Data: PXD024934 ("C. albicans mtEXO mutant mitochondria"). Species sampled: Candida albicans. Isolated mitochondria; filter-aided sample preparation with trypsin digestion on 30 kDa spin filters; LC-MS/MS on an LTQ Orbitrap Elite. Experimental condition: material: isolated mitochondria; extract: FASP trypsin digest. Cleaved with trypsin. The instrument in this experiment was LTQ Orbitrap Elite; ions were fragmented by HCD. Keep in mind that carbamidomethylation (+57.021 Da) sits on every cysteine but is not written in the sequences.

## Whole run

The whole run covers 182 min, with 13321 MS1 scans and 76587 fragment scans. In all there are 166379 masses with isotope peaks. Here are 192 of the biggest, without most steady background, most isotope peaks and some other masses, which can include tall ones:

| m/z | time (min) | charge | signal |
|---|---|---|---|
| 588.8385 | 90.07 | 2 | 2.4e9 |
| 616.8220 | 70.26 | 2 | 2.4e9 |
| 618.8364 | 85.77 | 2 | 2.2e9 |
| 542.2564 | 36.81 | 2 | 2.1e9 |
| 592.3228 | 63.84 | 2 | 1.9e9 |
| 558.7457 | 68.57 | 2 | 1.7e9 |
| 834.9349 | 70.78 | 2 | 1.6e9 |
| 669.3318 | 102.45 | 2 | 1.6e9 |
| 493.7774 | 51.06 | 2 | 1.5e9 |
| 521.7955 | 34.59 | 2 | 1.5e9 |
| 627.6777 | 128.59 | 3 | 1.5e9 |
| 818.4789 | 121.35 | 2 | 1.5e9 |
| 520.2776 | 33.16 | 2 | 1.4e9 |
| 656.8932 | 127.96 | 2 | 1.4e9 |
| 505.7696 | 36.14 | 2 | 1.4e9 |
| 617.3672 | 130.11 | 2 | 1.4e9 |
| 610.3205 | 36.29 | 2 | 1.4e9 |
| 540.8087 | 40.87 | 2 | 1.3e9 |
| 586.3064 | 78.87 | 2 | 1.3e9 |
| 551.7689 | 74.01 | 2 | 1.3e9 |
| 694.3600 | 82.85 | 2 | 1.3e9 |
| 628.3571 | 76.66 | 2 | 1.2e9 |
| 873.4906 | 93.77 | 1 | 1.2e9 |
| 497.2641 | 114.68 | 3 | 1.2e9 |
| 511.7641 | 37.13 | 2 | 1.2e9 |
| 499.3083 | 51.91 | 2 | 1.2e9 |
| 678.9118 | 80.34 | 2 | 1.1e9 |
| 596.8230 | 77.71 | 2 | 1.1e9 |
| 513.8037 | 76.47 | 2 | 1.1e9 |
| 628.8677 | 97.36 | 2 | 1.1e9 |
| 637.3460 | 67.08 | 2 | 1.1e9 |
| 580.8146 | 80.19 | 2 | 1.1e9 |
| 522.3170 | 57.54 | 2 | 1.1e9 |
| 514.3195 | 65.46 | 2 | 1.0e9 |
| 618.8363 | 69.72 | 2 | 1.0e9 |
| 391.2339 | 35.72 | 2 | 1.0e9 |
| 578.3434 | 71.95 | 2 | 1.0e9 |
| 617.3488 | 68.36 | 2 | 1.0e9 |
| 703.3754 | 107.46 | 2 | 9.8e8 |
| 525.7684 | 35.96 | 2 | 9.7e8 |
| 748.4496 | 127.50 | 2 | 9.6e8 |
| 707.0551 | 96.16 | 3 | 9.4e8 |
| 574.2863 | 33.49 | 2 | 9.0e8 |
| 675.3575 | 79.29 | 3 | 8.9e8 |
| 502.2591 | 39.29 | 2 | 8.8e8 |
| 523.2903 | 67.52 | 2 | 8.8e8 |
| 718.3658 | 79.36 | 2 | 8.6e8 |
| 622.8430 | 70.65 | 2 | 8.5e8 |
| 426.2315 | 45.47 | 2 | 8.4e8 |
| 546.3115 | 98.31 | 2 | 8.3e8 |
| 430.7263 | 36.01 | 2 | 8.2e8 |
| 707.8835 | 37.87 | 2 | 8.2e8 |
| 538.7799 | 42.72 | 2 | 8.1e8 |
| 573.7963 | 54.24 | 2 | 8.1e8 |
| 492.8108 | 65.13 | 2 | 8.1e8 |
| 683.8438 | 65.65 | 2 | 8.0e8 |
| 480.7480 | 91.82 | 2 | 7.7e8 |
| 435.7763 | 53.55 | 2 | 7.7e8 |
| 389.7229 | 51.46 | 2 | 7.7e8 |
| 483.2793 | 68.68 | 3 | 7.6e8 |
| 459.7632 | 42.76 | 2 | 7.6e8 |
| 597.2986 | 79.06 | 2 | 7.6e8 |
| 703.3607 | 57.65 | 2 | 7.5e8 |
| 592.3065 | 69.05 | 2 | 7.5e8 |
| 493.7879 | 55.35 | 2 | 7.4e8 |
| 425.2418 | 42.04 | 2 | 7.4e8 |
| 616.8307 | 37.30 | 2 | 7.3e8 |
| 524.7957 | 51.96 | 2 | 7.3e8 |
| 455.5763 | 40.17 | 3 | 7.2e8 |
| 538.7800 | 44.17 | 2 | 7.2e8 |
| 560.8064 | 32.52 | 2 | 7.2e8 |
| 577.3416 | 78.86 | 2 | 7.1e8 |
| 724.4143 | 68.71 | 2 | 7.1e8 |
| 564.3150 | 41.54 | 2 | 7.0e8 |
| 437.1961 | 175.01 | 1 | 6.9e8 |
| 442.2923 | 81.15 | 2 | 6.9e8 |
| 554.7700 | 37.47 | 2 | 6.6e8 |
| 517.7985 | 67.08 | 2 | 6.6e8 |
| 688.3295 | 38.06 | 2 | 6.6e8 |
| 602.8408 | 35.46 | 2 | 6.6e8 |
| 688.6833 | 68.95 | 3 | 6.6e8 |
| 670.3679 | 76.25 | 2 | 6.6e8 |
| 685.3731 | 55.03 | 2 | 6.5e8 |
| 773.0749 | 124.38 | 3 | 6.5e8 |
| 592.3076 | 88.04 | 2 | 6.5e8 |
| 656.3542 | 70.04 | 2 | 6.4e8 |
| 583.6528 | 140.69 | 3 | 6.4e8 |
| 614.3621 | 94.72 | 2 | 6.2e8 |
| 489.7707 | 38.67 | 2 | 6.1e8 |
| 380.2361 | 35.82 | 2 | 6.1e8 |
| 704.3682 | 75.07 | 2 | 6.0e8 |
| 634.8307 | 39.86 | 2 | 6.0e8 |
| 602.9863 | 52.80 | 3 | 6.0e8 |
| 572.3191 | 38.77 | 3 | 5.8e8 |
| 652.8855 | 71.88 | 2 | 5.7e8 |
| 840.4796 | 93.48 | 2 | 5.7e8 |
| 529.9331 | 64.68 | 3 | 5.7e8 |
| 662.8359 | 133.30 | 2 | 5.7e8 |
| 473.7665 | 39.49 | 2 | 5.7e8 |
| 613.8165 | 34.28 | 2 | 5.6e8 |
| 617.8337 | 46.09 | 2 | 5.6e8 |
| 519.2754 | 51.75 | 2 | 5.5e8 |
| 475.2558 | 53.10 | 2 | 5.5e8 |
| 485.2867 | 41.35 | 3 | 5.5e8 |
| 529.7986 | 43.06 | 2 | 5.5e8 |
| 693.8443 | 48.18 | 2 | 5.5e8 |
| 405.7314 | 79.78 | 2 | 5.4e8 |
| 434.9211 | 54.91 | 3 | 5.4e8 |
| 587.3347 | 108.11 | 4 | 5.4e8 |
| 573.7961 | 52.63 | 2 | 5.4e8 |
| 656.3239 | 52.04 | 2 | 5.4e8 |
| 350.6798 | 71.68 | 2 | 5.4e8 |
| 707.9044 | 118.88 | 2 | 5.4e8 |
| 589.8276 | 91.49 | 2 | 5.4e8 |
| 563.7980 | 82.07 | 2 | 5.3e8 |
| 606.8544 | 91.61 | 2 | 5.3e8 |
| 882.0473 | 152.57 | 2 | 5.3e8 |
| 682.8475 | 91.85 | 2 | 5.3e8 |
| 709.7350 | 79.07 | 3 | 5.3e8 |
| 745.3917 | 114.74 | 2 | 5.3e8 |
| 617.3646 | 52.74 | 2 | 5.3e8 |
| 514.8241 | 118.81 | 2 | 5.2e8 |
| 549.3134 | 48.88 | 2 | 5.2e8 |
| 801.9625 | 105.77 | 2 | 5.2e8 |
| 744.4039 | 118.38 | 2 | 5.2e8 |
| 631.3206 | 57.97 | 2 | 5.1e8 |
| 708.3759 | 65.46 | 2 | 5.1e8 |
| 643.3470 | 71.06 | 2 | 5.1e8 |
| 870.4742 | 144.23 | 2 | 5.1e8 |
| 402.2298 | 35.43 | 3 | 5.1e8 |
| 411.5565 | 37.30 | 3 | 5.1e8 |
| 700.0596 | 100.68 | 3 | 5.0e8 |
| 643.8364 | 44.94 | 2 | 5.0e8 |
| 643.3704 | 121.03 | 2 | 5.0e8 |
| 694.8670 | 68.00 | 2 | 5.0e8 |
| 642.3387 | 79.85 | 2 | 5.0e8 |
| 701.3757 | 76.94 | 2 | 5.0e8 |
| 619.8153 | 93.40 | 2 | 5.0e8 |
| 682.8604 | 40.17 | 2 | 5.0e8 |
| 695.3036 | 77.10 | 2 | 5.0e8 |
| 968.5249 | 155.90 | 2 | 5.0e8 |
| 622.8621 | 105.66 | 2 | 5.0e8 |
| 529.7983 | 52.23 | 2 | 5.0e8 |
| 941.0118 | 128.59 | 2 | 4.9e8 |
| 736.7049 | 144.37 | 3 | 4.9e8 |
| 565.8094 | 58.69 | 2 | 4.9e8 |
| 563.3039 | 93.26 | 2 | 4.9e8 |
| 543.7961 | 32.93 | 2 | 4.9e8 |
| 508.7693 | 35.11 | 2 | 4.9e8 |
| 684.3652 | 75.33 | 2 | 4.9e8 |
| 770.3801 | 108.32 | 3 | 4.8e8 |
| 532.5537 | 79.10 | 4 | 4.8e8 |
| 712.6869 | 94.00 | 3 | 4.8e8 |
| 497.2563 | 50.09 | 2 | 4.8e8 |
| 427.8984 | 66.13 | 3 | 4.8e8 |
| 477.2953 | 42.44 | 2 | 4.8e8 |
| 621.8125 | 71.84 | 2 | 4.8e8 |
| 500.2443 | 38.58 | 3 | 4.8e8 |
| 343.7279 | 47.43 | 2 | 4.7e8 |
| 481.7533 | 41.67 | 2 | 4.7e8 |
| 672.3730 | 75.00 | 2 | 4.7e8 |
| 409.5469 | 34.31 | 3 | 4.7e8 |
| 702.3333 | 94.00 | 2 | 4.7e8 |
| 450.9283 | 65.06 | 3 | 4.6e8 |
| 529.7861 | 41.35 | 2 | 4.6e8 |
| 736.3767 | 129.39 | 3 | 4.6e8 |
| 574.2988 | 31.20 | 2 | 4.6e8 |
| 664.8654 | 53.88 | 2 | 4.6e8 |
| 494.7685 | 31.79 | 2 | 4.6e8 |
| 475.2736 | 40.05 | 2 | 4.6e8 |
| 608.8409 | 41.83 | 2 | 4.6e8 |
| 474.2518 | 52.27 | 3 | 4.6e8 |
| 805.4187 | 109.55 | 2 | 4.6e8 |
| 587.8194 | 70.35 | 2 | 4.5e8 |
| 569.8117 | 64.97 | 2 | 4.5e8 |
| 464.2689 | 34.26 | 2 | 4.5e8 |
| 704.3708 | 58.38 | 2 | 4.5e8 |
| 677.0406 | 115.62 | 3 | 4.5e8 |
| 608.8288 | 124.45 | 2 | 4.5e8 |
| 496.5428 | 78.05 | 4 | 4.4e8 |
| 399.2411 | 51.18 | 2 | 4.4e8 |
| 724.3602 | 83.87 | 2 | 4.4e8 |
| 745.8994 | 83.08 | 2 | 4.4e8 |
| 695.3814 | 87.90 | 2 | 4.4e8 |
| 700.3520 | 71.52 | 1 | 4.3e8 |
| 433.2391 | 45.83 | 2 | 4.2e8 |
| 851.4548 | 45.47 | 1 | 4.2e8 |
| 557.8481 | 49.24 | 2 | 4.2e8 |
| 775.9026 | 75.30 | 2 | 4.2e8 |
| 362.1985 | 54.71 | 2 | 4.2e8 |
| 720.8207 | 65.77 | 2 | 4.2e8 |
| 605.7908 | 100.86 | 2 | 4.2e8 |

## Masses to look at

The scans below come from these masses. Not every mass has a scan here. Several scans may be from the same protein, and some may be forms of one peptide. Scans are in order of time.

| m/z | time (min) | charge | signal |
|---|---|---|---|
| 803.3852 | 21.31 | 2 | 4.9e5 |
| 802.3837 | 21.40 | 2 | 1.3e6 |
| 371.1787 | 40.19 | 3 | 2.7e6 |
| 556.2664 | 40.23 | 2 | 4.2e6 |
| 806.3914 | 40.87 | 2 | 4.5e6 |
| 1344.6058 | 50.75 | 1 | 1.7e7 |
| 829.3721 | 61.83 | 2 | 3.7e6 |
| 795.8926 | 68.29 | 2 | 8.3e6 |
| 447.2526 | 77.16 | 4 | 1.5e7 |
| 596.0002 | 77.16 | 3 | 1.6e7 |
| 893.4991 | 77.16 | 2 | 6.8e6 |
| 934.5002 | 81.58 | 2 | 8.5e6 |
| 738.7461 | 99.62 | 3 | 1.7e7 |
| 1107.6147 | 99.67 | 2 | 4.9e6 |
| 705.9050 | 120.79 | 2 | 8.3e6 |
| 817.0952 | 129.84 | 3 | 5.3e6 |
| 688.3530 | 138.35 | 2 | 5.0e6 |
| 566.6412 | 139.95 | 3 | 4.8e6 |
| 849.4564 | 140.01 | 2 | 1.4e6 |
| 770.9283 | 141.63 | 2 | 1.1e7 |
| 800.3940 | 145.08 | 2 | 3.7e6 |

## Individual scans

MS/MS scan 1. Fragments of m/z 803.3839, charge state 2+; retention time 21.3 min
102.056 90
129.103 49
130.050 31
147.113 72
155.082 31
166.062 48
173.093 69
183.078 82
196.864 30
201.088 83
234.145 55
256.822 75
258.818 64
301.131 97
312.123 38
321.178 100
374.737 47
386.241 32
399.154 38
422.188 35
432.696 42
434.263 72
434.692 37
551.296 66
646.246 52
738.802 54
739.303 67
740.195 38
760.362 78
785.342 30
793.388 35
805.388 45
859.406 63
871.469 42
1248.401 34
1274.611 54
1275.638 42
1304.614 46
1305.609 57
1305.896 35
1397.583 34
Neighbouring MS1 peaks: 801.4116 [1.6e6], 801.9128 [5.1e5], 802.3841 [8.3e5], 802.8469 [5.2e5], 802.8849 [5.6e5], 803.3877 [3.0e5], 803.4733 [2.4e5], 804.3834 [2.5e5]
Interpretation: EAESSTQ(+0.98)SNHVISSK isolated at M+1 (0.70); EAESSTQSNHVISSK isolated at M+2 (0.20); other (0.10)
The 1 Da shift has two readings: isotope or deamidation.
From: threonine--tRNA ligase (MST1, A0A1D8PCV0)
Explained peaks for the first candidate: 102.06 [a1+] | 129.10 [y1-H2O+] | 147.11 [y1+] | 173.09 [a2+] | 183.08 [b2-H2O+] | 201.09 [b2+] | 234.15 [y2+] | 312.12 [b3-H2O+] | 321.18 [y3+] | 399.15 [b4-H2O+] | 434.26 [y4+] | 871.47 [y8+] | 1275.64 [y12+]

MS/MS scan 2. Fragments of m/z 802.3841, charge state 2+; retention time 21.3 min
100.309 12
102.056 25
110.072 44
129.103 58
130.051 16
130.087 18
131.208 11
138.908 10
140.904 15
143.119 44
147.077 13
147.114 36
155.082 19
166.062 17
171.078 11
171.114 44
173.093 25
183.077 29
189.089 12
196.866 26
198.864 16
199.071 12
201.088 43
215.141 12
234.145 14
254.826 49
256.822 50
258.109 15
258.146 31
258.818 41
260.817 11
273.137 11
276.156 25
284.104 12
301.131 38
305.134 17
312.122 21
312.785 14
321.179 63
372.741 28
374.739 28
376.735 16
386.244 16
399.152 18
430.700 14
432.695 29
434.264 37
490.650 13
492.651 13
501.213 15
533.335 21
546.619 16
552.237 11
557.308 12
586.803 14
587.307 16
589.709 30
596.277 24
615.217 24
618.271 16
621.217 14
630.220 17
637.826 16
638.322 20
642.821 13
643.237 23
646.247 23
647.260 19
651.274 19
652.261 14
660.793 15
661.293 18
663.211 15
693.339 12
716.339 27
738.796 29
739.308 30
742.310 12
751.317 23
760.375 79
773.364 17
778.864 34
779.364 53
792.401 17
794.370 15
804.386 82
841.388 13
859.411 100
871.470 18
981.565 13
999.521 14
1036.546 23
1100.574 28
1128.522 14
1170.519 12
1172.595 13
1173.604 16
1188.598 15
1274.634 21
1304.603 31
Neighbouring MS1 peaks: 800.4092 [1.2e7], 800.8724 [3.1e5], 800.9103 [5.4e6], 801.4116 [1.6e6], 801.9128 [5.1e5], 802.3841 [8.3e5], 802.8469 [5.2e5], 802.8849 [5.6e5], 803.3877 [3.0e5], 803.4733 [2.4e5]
Interpretation: EAESSTQSNHVISSK (0.99)
From: threonine--tRNA ligase (MST1, A0A1D8PCV0)
Explained peaks: 102.06 [a1+] | 110.07 [imm(H)] | 129.10 [y1-H2O+] | 130.09 [y1-NH3+] | 147.11 [y1+] | 173.09 [a2+] | 183.08 [b2-H2O+] | 201.09 [b2+] | 234.15 [y2+] | 312.12 [b3-H2O+] | 321.18 [y3+] | 399.15 [b4-H2O+] | 434.26 [y4+] | 533.34 [y5+] | 637.83 [y12++] | 638.32 [y12++ isotope] | 693.34 [y13-H2O++] | 871.47 [y8+] | 999.52 [y9+] | 1100.57 [y10+] | 1170.52 [b11+] | 1274.63 [y12+]

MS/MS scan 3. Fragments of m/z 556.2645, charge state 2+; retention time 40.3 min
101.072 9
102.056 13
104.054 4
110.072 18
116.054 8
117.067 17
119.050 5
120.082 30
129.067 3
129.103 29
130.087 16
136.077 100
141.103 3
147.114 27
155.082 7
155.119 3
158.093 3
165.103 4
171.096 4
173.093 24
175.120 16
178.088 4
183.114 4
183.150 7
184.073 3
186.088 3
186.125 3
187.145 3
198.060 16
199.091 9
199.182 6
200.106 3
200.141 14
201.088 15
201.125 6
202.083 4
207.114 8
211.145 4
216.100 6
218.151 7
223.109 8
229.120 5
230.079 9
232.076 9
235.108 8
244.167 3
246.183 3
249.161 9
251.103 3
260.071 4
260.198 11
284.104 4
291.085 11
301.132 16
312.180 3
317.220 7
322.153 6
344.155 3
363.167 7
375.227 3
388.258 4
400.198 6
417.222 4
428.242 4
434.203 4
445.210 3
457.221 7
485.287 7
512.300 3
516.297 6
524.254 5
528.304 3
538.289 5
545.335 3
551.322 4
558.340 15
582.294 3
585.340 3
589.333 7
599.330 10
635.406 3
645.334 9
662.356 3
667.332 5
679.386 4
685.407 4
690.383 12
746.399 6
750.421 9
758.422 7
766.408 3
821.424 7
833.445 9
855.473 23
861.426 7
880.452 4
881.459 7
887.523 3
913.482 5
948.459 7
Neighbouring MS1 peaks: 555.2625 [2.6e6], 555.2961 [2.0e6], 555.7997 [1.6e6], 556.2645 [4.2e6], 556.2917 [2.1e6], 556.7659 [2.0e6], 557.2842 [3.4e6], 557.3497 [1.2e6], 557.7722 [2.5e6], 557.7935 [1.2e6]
Interpretation: YSDFSSLHR (0.99)
From: threonine--tRNA ligase (MST1, A0A1D8PCV0)
Explained peaks: 110.07 [imm(H)] | 120.08 [imm(F)] | 136.08 [imm(Y)] | 158.09 [y1-NH3+] | 175.12 [y1+] | 223.11 [a2+] | 251.10 [b2+] | 312.18 [y2+] | 512.30 [y4+] | 599.33 [y5+] | 746.40 [y6+] | 861.43 [y7+] | 948.46 [y8+]
Probable co-eluting peptide: NDNVEYDIK (2+), giving 147.11 [y1+] | 230.08 [b2+] | 260.20 [y2+] | 375.23 [y3+] | 538.29 [y4+] | 667.33 [y5+] | 766.41 [y6+] | 880.45 [y7+]

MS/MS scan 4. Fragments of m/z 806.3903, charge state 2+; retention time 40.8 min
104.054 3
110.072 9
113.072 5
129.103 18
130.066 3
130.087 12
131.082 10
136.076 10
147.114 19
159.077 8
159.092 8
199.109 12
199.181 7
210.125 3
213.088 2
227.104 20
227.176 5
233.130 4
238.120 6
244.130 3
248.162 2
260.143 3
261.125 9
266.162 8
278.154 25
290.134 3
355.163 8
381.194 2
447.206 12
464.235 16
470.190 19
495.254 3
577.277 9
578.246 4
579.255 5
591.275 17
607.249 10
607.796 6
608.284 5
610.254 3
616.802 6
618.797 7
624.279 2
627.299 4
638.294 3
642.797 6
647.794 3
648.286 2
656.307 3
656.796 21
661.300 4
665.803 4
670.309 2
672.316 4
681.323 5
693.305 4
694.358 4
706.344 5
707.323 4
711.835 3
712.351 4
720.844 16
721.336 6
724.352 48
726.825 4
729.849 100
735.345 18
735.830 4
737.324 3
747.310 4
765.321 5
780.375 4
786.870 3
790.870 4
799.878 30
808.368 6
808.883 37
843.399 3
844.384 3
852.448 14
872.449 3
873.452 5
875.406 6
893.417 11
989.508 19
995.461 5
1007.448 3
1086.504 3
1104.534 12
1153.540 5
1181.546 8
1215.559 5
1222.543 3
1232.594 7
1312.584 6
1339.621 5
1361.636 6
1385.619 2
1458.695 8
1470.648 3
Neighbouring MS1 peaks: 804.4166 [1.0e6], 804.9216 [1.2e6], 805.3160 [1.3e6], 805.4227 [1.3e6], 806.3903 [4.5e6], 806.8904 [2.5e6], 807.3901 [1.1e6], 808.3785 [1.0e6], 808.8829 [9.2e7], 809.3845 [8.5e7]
Interpretation: LLYTNYHDESQTK (0.90)
From: Rho-GAP domain-containing protein (CAALFM_CR07190WA, A0A1D8PTF4)
Explained peaks: 110.07 [imm(H)] | 129.10 [y1-H2O+] | 130.09 [y1-NH3+] | 136.08 [imm(Y)] | 147.11 [y1+] | 199.18 [a2+] | 227.18 [b2+] | 248.16 [y2+] | 693.31 [y11++] | 707.32 [y6+] | 844.38 [y7+] | 1007.45 [y8+] | 1222.54 [y10+]

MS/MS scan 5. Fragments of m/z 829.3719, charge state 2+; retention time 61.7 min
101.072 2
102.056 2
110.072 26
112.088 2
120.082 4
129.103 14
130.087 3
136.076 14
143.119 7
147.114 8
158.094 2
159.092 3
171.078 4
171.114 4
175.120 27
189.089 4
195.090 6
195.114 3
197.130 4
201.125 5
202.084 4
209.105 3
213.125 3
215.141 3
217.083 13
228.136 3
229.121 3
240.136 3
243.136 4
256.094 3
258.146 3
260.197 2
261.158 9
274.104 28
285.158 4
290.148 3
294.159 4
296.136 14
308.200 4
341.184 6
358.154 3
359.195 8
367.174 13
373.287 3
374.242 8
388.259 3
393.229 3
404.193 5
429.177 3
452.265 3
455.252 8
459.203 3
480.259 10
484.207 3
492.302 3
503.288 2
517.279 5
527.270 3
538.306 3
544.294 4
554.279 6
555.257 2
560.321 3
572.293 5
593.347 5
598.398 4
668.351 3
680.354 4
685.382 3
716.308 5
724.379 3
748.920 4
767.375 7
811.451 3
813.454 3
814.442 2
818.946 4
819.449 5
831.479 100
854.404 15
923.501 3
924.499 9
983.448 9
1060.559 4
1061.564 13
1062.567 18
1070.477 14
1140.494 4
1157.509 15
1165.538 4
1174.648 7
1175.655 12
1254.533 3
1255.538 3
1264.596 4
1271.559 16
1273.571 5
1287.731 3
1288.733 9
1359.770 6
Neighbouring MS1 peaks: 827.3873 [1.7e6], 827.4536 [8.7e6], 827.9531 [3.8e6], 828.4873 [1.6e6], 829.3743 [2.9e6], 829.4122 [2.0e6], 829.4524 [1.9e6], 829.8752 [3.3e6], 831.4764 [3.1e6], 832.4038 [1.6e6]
Interpretation: TDGLNSSESSYLNDR (0.99)
From: Rho-GAP domain-containing protein (CAALFM_CR07190WA, A0A1D8PTF4)
Explained peaks: 102.06 [imm(E)] | 112.09 [imm(R-NH3)] | 136.08 [imm(Y)] | 158.09 [y1-NH3+] | 175.12 [y1+] | 189.09 [a2+] | 217.08 [b2+] | 256.09 [b3-H2O+] | 274.10 [b3+] | 285.16 [GLN internal] | 290.15 [y2+] | 404.19 [y3+] | 484.21 [b5-NH3+] | 517.28 [y4+] | 767.38 [y6+] | 854.40 [y7+] | 983.45 [y8+] | 1070.48 [y9+] | 1140.49 [y10-NH3+] | 1157.51 [y10+] | 1271.56 [y11+]

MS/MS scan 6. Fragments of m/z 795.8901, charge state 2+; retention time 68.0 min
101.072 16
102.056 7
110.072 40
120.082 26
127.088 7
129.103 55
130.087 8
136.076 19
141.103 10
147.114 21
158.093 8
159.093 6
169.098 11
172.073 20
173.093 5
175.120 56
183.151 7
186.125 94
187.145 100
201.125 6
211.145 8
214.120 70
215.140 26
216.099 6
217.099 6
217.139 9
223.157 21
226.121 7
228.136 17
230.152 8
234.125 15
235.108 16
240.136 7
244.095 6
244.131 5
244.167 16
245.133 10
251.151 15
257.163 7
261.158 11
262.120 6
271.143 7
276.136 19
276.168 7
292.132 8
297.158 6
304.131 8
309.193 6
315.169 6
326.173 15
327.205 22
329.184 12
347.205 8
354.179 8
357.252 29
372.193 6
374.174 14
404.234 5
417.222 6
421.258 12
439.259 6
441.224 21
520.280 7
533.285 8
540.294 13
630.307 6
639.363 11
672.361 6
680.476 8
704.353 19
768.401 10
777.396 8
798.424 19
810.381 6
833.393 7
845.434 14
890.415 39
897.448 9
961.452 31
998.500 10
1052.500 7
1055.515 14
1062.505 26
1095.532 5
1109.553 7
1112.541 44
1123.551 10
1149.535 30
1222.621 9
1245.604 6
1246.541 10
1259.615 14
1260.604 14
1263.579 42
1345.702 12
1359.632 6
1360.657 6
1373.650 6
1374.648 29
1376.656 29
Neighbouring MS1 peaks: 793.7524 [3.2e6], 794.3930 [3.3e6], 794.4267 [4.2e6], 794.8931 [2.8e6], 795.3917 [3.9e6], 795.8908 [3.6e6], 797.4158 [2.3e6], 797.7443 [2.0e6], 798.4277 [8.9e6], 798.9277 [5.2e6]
Interpretation: NVLNSTAGEGNWATR isolated at M+1 (0.99)
From: threonine--tRNA ligase (MST1, A0A1D8PCV0)
Explained peaks: 102.06 [imm(E)] | 158.09 [y1-NH3+] | 159.09 [imm(W)] | 175.12 [y1+] | 186.13 [a2+] | 214.12 [b2+] | 244.10 [GEG internal] | 276.17 [y2+] | 297.16 [LNS-H2O internal] | 309.19 [b3-H2O+] | 315.17 [LNS internal] | 327.21 [b3+] | 347.21 [y3+] | 533.29 [y4+] | 630.31 [y5-NH3+] | 704.35 [y6+] | 833.39 [y7+] | 890.42 [y8+] | 961.45 [y9+] | 1062.51 [y10+] | 1149.54 [y11+] | 1246.54 [y12-NH3+] | 1263.58 [y12+] | 1359.63 [y13-NH3+] | 1376.66 [y13+]

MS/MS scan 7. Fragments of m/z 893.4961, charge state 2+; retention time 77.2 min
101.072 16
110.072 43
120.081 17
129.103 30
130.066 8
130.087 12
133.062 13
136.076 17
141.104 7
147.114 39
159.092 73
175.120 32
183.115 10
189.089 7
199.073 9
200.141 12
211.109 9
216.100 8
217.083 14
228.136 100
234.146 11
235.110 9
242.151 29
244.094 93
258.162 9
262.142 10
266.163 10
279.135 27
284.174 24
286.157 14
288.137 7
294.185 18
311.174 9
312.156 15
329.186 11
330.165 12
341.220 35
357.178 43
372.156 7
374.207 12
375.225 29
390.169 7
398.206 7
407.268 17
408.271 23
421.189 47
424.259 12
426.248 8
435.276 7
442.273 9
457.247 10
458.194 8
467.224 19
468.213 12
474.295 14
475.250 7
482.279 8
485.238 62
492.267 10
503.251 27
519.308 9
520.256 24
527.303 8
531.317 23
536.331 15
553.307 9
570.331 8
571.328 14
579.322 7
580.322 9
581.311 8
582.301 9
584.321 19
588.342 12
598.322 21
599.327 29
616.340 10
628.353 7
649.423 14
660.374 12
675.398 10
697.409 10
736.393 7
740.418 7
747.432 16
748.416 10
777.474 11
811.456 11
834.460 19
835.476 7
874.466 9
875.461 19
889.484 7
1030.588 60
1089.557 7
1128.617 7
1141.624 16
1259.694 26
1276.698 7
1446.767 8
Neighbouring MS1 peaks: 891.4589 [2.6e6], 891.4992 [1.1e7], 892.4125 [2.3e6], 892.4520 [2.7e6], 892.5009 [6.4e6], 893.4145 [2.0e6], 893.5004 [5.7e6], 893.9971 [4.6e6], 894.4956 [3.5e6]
Interpretation: INLWTQPVHLSNVHK (0.99)
From: Rho-GAP domain-containing protein (CAALFM_CR07190WA, A0A1D8PTF4)
Explained peaks: 101.07 [imm(Q)] | 110.07 [imm(H)] | 129.10 [y1-H2O+] | 130.09 [y1-NH3+] | 147.11 [y1+] | 159.09 [imm(W)] | 200.14 [a2+] | 211.11 [b2-NH3+] | 228.14 [b2+] | 266.16 [y2-H2O+] | 284.17 [y2+] | 341.22 [b3+] | 527.30 [b4+] | 584.32 [y5+] | 628.35 [b5+] | 697.41 [y6+] | 834.46 [y7+] | 1030.59 [y9+] | 1141.62 [y10-NH3+] | 1259.69 [y11+]

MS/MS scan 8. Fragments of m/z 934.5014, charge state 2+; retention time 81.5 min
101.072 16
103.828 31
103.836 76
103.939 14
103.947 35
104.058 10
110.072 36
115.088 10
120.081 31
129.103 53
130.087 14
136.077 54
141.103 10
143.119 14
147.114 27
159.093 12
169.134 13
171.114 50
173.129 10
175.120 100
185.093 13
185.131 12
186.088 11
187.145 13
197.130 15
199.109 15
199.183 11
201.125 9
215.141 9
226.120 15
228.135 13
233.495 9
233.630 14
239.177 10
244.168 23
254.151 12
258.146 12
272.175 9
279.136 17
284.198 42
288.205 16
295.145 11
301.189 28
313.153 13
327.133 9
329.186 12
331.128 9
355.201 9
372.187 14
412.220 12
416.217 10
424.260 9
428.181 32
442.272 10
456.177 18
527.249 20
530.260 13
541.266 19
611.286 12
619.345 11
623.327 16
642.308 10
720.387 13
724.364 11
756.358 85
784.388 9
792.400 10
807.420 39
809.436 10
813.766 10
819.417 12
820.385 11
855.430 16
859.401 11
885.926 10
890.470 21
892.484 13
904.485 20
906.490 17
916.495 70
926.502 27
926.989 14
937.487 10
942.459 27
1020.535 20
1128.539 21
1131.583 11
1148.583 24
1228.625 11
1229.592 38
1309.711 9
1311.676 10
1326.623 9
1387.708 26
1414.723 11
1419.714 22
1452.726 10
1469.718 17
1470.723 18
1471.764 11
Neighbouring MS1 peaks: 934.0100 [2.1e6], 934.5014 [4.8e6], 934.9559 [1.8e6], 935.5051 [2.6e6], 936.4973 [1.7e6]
Interpretation: VAILGTYQNVSTGSNITK isolated at M+2 (0.70); VAILGTYQ(+0.98)NVSTGSNITK isolated at M+1 (0.20)
The 1 Da shift has two readings: isotope or deamidation.
From: Rho-GAP domain-containing protein (CAALFM_CR07190WA, A0A1D8PTF4)
Explained peaks for the first candidate: 101.07 [imm(Q)] | 129.10 [y1-H2O+] | 130.09 [y1-NH3+] | 136.08 [imm(Y)] | 143.12 [a2+] | 147.11 [y1+] | 171.11 [b2+] | 284.20 [b3+] | 619.35 [y6+] | 720.39 [y7+] | 807.42 [y8+] | 906.49 [y9+] | 1020.54 [y10+] | 1131.58 [y11-NH3+] | 1148.58 [y11+] | 1311.68 [y12+] | 1469.72 [y14+] | 1470.72 [y14+ isotope]

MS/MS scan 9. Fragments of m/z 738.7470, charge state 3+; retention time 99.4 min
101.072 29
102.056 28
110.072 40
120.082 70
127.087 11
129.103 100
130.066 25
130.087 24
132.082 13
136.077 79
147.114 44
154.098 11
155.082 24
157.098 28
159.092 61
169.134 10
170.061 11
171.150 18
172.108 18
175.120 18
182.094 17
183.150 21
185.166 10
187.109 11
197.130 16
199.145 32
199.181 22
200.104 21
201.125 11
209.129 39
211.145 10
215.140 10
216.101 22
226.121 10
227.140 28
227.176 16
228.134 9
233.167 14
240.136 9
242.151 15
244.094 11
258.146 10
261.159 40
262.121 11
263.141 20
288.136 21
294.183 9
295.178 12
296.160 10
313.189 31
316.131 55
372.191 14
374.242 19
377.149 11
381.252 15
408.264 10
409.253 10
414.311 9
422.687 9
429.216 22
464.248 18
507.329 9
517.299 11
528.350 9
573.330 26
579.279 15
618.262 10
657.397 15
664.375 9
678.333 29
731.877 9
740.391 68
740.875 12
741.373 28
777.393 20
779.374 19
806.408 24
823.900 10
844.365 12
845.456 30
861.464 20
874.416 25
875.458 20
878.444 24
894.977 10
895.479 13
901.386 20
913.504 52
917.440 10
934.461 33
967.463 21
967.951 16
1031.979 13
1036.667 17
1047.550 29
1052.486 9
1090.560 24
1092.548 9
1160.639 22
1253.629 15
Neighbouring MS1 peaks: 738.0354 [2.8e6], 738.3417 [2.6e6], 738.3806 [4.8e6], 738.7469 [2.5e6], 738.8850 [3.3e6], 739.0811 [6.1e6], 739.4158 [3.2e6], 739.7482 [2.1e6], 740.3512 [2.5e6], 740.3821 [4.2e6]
Interpretation: QALIVPINESHVPVAEELQK (0.90)
From: threonine--tRNA ligase (MST1, A0A1D8PCV0)
Explained peaks: 101.07 [a1+] | 102.06 [imm(E)] | 110.07 [imm(H)] | 129.10 [y1-H2O+] | 130.09 [y1-NH3+] | 147.11 [y1+] | 172.11 [a2+] | 182.09 [b2-H2O+] | 200.10 [b2+] | 258.15 [y2-NH3+] | 295.18 [b3-H2O+] | 296.16 [b3-NH3+] | 313.19 [b3+] | 408.26 [b4-H2O+] | 507.33 [b5-H2O+] | 517.30 [y4+] | 845.46 [y15++] | 894.98 [y16++] | 895.48 [y16++ isotope] | 913.50 [y8+]
Probable co-eluting peptide: WELLQQVDTSTR (2+), giving 175.12 [y1+] | 316.13 [b2+] | 429.22 [b3+] | 464.25 [y4+] | 579.28 [y5+] | 806.41 [y7+] | 934.46 [y8+] | 1047.55 [y9+] | 1160.64 [y10+]

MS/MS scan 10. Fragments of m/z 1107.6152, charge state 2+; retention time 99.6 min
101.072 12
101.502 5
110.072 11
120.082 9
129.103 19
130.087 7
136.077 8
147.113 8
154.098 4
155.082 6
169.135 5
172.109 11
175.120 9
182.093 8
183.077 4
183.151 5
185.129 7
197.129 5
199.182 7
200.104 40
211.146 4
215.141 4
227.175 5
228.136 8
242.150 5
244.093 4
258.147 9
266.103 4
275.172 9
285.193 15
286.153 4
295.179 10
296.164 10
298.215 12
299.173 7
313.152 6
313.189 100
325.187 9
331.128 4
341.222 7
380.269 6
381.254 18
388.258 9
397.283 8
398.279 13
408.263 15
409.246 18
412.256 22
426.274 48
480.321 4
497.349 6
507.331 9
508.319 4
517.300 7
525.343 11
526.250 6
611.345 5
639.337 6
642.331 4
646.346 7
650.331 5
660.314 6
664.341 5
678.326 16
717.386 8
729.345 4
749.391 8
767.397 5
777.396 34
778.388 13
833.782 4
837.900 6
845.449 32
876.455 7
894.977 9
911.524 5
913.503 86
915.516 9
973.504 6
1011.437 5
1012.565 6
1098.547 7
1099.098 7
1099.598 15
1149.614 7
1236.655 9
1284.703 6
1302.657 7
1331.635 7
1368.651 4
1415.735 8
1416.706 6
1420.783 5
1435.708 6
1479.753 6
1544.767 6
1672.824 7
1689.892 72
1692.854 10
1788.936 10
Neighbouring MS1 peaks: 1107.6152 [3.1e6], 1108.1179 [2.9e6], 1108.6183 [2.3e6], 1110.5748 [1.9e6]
The same neutral mass as scan 9, at another charge and at about the same time. Recurring here: scan 9's b2+, b3+, y1+, y4+, y8+, y15++ and y16++.
Interpretation: QALIVPINESHVPVAEELQK (0.99)
From: threonine--tRNA ligase (MST1, A0A1D8PCV0)
Explained peaks: 101.07 [a1+] | 110.07 [imm(H)] | 129.10 [y1-H2O+] | 130.09 [y1-NH3+] | 147.11 [y1+] | 169.14 [VP-CO internal] | 172.11 [a2+] | 182.09 [b2-H2O+] | 183.08 [b2-NH3+] | 183.15 [PI-CO internal] | 185.13 [AL internal] | 197.13 [VP internal] | 199.18 [LI-CO internal] | 200.10 [b2+] | 211.15 [PI internal] | 227.18 [LI internal] | 228.14 [IN internal] | 242.15 [LQ internal] | 244.09 [NE internal] | 258.15 [y2-NH3+] | 275.17 [y2+] | 285.19 [a3+] | 295.18 [b3-H2O+] | 296.16 [b3-NH3+] | 298.22 [ALI internal] | 313.19 [b3+] | 325.19 [PIN internal] | 331.13 [NES internal] | 388.26 [y3+] | 397.28 [ALIV internal] | 398.28 [a4+] | 408.26 [b4-H2O+] | 409.25 [b4-NH3+] | 426.27 [b4+] | 497.35 [a5+] | 507.33 [b5-H2O+] | 508.32 [b5-NH3+] | 517.30 [y4+] | 525.34 [b5+] | 526.25 [PVAEE internal] | 639.34 [PVAEEL internal] | 646.35 [y5+] | 678.33 [PINESH internal] | 717.39 [y6+] | 845.45 [y15++] | 894.98 [y16++] | 913.50 [y8+] | 1012.57 [y9+] | 1099.10 [precursor-NH3++] | 1099.60 [precursor-NH3++ isotope] | 1236.66 [y11+] | 1284.70 [b12-NH3+] | 1479.75 [y13+] | 1689.89 [y15+]

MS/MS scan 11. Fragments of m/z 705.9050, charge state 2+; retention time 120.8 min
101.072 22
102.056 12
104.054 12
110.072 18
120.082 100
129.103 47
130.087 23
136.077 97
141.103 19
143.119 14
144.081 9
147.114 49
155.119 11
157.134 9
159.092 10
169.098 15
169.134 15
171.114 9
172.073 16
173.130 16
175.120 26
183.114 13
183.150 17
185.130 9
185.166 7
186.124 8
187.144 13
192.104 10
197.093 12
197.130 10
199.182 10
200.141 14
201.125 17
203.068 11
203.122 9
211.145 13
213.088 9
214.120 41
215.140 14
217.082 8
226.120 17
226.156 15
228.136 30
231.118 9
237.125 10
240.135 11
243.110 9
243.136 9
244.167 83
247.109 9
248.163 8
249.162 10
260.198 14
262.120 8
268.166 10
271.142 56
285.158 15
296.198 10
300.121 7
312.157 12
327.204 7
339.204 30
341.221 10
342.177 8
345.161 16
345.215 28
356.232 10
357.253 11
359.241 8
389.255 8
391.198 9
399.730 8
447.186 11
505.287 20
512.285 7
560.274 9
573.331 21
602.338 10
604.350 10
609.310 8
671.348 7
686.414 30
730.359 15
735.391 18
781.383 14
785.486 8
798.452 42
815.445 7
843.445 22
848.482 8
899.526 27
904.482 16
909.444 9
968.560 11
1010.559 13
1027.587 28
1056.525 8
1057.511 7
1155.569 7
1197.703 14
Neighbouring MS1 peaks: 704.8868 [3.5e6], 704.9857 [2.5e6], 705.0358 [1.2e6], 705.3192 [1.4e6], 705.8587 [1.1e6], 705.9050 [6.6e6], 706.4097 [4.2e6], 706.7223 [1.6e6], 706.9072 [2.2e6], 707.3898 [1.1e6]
Interpretation: VNGLQNVLSELPK (0.99)
From: Rho-GAP domain-containing protein (CAALFM_CR07190WA, A0A1D8PTF4)
Explained peaks: 101.07 [imm(Q)] | 102.06 [imm(E)] | 129.10 [y1-H2O+] | 130.09 [y1-NH3+] | 147.11 [y1+] | 186.12 [a2+] | 197.09 [b2-NH3+] | 214.12 [b2+] | 226.16 [y2-H2O+] | 244.17 [y2+] | 271.14 [b3+] | 285.16 [NGL internal] | 327.20 [NVL internal] | 342.18 [QNV internal] | 357.25 [y3+] | 505.29 [y9-H2O++] | 512.29 [b5+] | 573.33 [y5+] | 609.31 [b6-NH3+] | 686.41 [y6+] | 785.49 [y7+] | 899.53 [y8+] | 1010.56 [y9-NH3+] | 1027.59 [y9+] | 1197.70 [y11+]
Probable co-eluting peptide: GGLYLPSDFIPTK (2+), giving 228.14 [b3+] | 248.16 [y2+] | 345.22 [y3+] | 391.20 [b4+] | 904.48 [y8+]

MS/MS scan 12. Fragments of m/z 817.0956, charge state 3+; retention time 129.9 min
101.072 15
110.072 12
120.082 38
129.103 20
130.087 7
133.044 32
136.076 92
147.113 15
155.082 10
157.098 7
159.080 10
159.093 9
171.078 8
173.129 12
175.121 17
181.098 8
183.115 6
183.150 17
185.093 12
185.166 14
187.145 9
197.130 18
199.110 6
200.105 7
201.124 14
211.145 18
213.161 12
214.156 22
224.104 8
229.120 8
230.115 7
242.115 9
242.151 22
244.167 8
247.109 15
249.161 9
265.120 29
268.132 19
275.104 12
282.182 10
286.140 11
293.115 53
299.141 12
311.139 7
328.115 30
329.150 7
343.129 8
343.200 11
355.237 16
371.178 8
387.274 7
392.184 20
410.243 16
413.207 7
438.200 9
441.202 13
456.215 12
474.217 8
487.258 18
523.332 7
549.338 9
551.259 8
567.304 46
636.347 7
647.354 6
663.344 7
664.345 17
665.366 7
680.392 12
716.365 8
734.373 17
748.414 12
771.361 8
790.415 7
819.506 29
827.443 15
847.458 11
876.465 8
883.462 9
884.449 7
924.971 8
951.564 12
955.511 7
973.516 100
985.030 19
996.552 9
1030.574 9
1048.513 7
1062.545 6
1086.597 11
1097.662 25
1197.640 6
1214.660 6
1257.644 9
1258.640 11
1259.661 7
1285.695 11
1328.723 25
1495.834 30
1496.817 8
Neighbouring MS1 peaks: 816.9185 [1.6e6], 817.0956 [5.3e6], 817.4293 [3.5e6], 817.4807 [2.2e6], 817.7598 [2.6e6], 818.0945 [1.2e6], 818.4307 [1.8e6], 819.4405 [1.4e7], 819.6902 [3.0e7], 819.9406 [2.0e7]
Interpretation: QLLYTTDPTSPGSIFFLPHGTR isolated at M+1 (0.65); other (0.35)
From: threonine--tRNA ligase (MST1, A0A1D8PCV0), if the peptide is right
Explained peaks: 101.07 [a1+] | 110.07 [imm(H)] | 120.08 [imm(F)] | 136.08 [imm(Y)] | 175.12 [y1+] | 214.16 [a2+] | 224.10 [SPG-H2O internal] | 242.12 [SPG internal] | 242.15 [b2+] | 268.13 [PTS-H2O internal] | 286.14 [PTS internal] | 329.15 [SPGS internal] | 355.24 [b3+] | 567.30 [y5+] | 680.39 [y6+] | 1328.72 [y12+]

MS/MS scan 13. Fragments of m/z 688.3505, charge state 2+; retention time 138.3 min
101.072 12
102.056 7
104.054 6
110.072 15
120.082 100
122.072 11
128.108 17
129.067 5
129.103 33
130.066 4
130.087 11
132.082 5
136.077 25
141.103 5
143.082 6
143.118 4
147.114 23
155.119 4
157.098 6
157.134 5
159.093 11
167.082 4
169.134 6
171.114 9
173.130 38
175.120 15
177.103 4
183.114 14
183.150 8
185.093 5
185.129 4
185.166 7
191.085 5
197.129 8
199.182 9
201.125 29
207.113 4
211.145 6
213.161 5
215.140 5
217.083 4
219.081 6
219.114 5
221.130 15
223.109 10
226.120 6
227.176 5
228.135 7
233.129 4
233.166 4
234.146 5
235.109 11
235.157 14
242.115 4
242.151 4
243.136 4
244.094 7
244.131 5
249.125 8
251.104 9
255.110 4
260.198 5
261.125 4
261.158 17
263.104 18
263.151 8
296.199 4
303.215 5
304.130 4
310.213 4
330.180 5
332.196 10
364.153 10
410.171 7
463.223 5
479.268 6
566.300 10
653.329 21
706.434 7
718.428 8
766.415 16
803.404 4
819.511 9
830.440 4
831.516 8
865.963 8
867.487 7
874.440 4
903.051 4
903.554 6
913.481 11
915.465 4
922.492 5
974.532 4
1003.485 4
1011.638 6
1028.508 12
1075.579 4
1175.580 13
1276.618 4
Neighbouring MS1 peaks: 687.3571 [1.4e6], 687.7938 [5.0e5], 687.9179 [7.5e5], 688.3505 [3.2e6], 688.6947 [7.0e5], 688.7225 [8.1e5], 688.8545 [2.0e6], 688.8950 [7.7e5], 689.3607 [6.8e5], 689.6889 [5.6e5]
Interpretation: VTFDFLSSFANK (0.99)
From: Rho-GAP domain-containing protein (CAALFM_CR07190WA, A0A1D8PTF4)
Explained peaks: 120.08 [imm(F)] | 129.10 [y1-H2O+] | 130.09 [y1-NH3+] | 147.11 [y1+] | 173.13 [a2+] | 183.11 [b2-H2O+] | 201.13 [b2+] | 244.13 [y2-NH3+] | 261.16 [y2+] | 330.18 [b3-H2O+] | 332.20 [y3+] | 364.15 [TFD internal] | 410.17 [FDF internal] | 463.22 [b4+] | 479.27 [y4+] | 566.30 [y5+] | 653.33 [y6+] | 766.42 [y7+] | 913.48 [y8+] | 1028.51 [y9+] | 1175.58 [y10+] | 1276.62 [y11+]

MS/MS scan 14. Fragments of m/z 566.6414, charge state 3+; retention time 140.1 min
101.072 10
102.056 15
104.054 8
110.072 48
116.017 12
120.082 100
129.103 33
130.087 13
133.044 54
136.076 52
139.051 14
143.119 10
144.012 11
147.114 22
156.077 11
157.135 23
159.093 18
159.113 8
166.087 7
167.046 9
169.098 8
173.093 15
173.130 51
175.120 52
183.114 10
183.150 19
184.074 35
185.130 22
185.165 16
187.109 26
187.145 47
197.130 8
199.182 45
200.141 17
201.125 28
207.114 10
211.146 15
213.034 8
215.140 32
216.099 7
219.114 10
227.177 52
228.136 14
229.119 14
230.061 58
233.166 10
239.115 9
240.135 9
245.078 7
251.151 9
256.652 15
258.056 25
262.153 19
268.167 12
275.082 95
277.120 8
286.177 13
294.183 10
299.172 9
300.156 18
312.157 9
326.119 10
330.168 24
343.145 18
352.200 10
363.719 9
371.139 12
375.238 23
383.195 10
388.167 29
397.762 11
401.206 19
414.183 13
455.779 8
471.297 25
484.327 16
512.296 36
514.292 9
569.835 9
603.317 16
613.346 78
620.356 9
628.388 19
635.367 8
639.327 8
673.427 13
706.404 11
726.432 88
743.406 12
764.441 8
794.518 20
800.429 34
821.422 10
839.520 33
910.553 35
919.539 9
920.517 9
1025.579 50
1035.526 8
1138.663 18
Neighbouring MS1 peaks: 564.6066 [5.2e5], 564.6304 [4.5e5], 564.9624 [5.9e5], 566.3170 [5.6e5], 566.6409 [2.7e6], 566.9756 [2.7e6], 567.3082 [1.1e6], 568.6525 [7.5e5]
Interpretation: CNLATLDAILTHLSR (0.99)
From: Rho-GAP domain-containing protein (CAALFM_CR07190WA, A0A1D8PTF4)
Explained peaks: 110.07 [imm(H)] | 133.04 [a1+] | 175.12 [y1+] | 256.65 [y4++] | 258.06 [b2-NH3+] | 262.15 [y2+] | 268.17 [LAT-H2O internal] | 275.08 [b2+] | 286.18 [LAT internal] | 299.17 [NLA internal] | 300.16 [LDA internal] | 312.16 [TLD-H2O internal] | 330.17 [TLD internal] | 352.20 [LTH internal] | 363.72 [y6++] | 371.14 [b3-NH3+] | 375.24 [y3+] | 388.17 [b3+] | 401.21 [ATLD internal] | 455.78 [y8++] | 512.30 [y4+] | 569.84 [y10++] | 613.35 [y5+] | 620.36 [y11++] | 726.43 [y6+] | 839.52 [y7+] | 910.55 [y8+] | 1025.58 [y9+] | 1138.66 [y10+]

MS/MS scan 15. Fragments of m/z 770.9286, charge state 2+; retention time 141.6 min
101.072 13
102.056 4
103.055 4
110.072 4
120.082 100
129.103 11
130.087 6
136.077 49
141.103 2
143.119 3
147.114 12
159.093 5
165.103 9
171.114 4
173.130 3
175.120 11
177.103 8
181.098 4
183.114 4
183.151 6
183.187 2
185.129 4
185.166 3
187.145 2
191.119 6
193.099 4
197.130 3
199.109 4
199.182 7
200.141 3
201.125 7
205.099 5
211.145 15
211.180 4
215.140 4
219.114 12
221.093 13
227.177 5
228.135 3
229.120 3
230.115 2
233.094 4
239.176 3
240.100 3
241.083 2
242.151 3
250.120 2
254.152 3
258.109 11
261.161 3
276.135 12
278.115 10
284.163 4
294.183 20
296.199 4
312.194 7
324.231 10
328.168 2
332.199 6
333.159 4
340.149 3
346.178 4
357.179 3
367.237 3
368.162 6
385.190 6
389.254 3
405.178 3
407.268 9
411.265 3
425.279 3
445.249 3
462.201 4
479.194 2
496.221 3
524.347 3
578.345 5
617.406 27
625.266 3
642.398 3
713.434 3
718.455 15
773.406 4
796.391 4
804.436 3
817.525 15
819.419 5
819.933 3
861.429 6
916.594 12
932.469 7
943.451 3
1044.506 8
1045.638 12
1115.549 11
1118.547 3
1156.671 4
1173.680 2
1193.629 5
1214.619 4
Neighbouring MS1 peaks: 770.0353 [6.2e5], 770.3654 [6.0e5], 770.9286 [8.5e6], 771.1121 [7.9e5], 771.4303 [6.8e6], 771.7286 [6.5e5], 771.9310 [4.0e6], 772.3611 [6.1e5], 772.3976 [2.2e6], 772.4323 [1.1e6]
Interpretation: YGFQEVVTPLIFK (0.99)
From: threonine--tRNA ligase (MST1, A0A1D8PCV0)
Explained peaks: 101.07 [imm(Q)] | 102.06 [imm(E)] | 120.08 [imm(F)] | 129.10 [y1-H2O+] | 130.09 [y1-NH3+] | 136.08 [imm(Y)] | 147.11 [y1+] | 171.11 [TP-CO internal] | 173.13 [VT-CO internal] | 177.10 [GF-CO internal] | 181.10 [TP-H2O internal] | 183.11 [VT-H2O internal] | 183.15 [PL-CO internal] | 193.10 [a2+] | 199.11 [TP internal] | 199.18 [LI-CO internal] | 201.13 [VT internal] | 205.10 [GF internal] | 211.15 [PL internal] | 221.09 [b2+] | 227.18 [LI internal] | 229.12 [EV internal] | 230.12 [QE-CO internal] | 240.10 [QE-H2O internal] | 258.11 [QE internal] | 261.16 [IF internal] | 276.14 [FQ internal] | 294.18 [y2+] | 312.19 [TPL internal] | 324.23 [PLI internal] | 333.16 [GFQ internal] | 357.18 [QEV internal] | 368.16 [b3+] | 389.25 [y3-H2O+] | 405.18 [FQE internal] | 407.27 [y3+] | 411.27 [VTPL internal] | 425.28 [TPLI internal] | 462.20 [GFQE internal] | 479.19 [b4-NH3+] | 496.22 [b4+] | 578.35 [y10-H2O++] | 617.41 [y5+] | 625.27 [b5+] | 718.46 [y6+] | 817.53 [y7+] | 916.59 [y8+] | 1045.64 [y9+] | 1156.67 [y10-NH3+]

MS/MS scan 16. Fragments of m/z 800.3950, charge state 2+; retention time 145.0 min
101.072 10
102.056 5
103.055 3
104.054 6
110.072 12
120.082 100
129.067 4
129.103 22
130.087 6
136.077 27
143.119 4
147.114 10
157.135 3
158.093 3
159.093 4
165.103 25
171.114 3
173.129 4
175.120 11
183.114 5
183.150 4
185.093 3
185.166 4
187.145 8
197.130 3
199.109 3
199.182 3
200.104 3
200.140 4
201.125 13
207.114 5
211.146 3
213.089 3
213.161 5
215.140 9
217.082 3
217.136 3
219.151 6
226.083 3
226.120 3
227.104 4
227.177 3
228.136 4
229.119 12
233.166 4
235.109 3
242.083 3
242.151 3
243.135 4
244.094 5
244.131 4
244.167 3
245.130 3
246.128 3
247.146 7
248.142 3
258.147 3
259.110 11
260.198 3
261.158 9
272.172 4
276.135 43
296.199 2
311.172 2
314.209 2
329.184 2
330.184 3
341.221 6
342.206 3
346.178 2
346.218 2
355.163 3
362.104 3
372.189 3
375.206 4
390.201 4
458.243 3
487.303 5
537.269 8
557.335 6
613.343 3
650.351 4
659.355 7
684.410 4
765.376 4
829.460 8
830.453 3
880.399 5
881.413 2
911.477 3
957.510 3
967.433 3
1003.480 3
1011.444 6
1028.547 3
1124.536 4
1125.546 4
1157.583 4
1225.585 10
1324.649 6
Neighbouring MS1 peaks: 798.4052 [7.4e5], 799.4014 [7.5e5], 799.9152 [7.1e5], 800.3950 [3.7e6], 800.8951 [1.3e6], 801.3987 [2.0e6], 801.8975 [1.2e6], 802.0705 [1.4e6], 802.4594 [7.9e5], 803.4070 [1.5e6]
Interpretation: FQVTLMDDLFENK (0.99)
From: Rho-GAP domain-containing protein (CAALFM_CR07190WA, A0A1D8PTF4)
Explained peaks: 101.07 [imm(Q)] | 102.06 [imm(E)] | 104.05 [imm(M)] | 120.08 [imm(F)] | 129.10 [y1-H2O+] | 130.09 [y1-NH3+] | 147.11 [y1+] | 244.13 [y2-NH3+] | 248.14 [a2+] | 259.11 [b2-NH3+] | 261.16 [y2+] | 276.14 [b2+] | 296.20 [VTL-H2O internal] | 311.17 [QVT-H2O internal] | 314.21 [VTL internal] | 329.18 [QVT internal] | 346.18 [TLM internal] | 362.10 [MDD internal] | 372.19 [y3-H2O+] | 375.21 [b3+] | 390.20 [y3+] | 458.24 [b4-H2O+] | 537.27 [y4+] | 650.35 [y5+] | 765.38 [y6+] | 880.40 [y7+] | 1011.44 [y8+] | 1124.54 [y9+] | 1125.55 [y9+ isotope] | 1225.59 [y10+] | 1324.65 [y11+]

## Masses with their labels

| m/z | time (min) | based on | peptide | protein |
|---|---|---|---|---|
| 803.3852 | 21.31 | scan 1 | EAESSTQ(+0.98)SNHVISSK isolated at M+1 (uncertain) | MST1 |
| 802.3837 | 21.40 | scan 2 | EAESSTQSNHVISSK | MST1 |
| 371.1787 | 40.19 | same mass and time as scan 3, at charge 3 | YSDFSSLHR | MST1 |
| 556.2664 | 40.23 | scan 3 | YSDFSSLHR | MST1 |
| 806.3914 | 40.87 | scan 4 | LLYTNYHDESQTK | Rho-GAP domain-containing protein (A0A1D8PTF4) |
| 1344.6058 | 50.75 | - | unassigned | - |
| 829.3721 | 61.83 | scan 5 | TDGLNSSESSYLNDR | Rho-GAP domain-containing protein (A0A1D8PTF4) |
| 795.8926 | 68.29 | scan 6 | NVLNSTAGEGNWATR isolated at M+1 | MST1 |
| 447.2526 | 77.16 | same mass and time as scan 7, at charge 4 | INLWTQPVHLSNVHK | Rho-GAP domain-containing protein (A0A1D8PTF4) |
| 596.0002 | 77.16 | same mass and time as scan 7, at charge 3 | INLWTQPVHLSNVHK | Rho-GAP domain-containing protein (A0A1D8PTF4) |
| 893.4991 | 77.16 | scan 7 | INLWTQPVHLSNVHK | Rho-GAP domain-containing protein (A0A1D8PTF4) |
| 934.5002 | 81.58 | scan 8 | VAILGTYQNVSTGSNITK isolated at M+2 (uncertain) | Rho-GAP domain-containing protein (A0A1D8PTF4) |
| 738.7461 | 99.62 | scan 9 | QALIVPINESHVPVAEELQK | MST1 |
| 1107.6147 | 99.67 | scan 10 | QALIVPINESHVPVAEELQK | MST1 |
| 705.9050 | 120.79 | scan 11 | VNGLQNVLSELPK | Rho-GAP domain-containing protein (A0A1D8PTF4) |
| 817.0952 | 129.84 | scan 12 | QLLYTTDPTSPGSIFFLPHGTR isolated at M+1 (uncertain) | MST1, if the peptide is right |
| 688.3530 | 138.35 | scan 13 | VTFDFLSSFANK | Rho-GAP domain-containing protein (A0A1D8PTF4) |
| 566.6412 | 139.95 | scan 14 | CNLATLDAILTHLSR | Rho-GAP domain-containing protein (A0A1D8PTF4) |
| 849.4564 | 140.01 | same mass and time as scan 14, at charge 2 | CNLATLDAILTHLSR | Rho-GAP domain-containing protein (A0A1D8PTF4) |
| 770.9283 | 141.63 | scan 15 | YGFQEVVTPLIFK | MST1 |
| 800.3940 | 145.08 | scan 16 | FQVTLMDDLFENK | Rho-GAP domain-containing protein (A0A1D8PTF4) |

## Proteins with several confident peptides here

- Scans 1, 2, 3, 6, 9, 10 and 15: 5 peptides of threonine--tRNA ligase (MST1, A0A1D8PCV0). These scans cover residues 25-39, 77-89, 156-164, 245-259 and 346-365 of its 455 residues. Scan 12 may belong here too.
- Scans 4, 5, 7, 8, 11, 13, 14 and 16: 8 peptides of Rho-GAP domain-containing protein (CAALFM_CR07190WA, A0A1D8PTF4). These scans cover residues 231-248, 399-410, 505-519, 571-583, 586-613 and 646-673 of its 879 residues.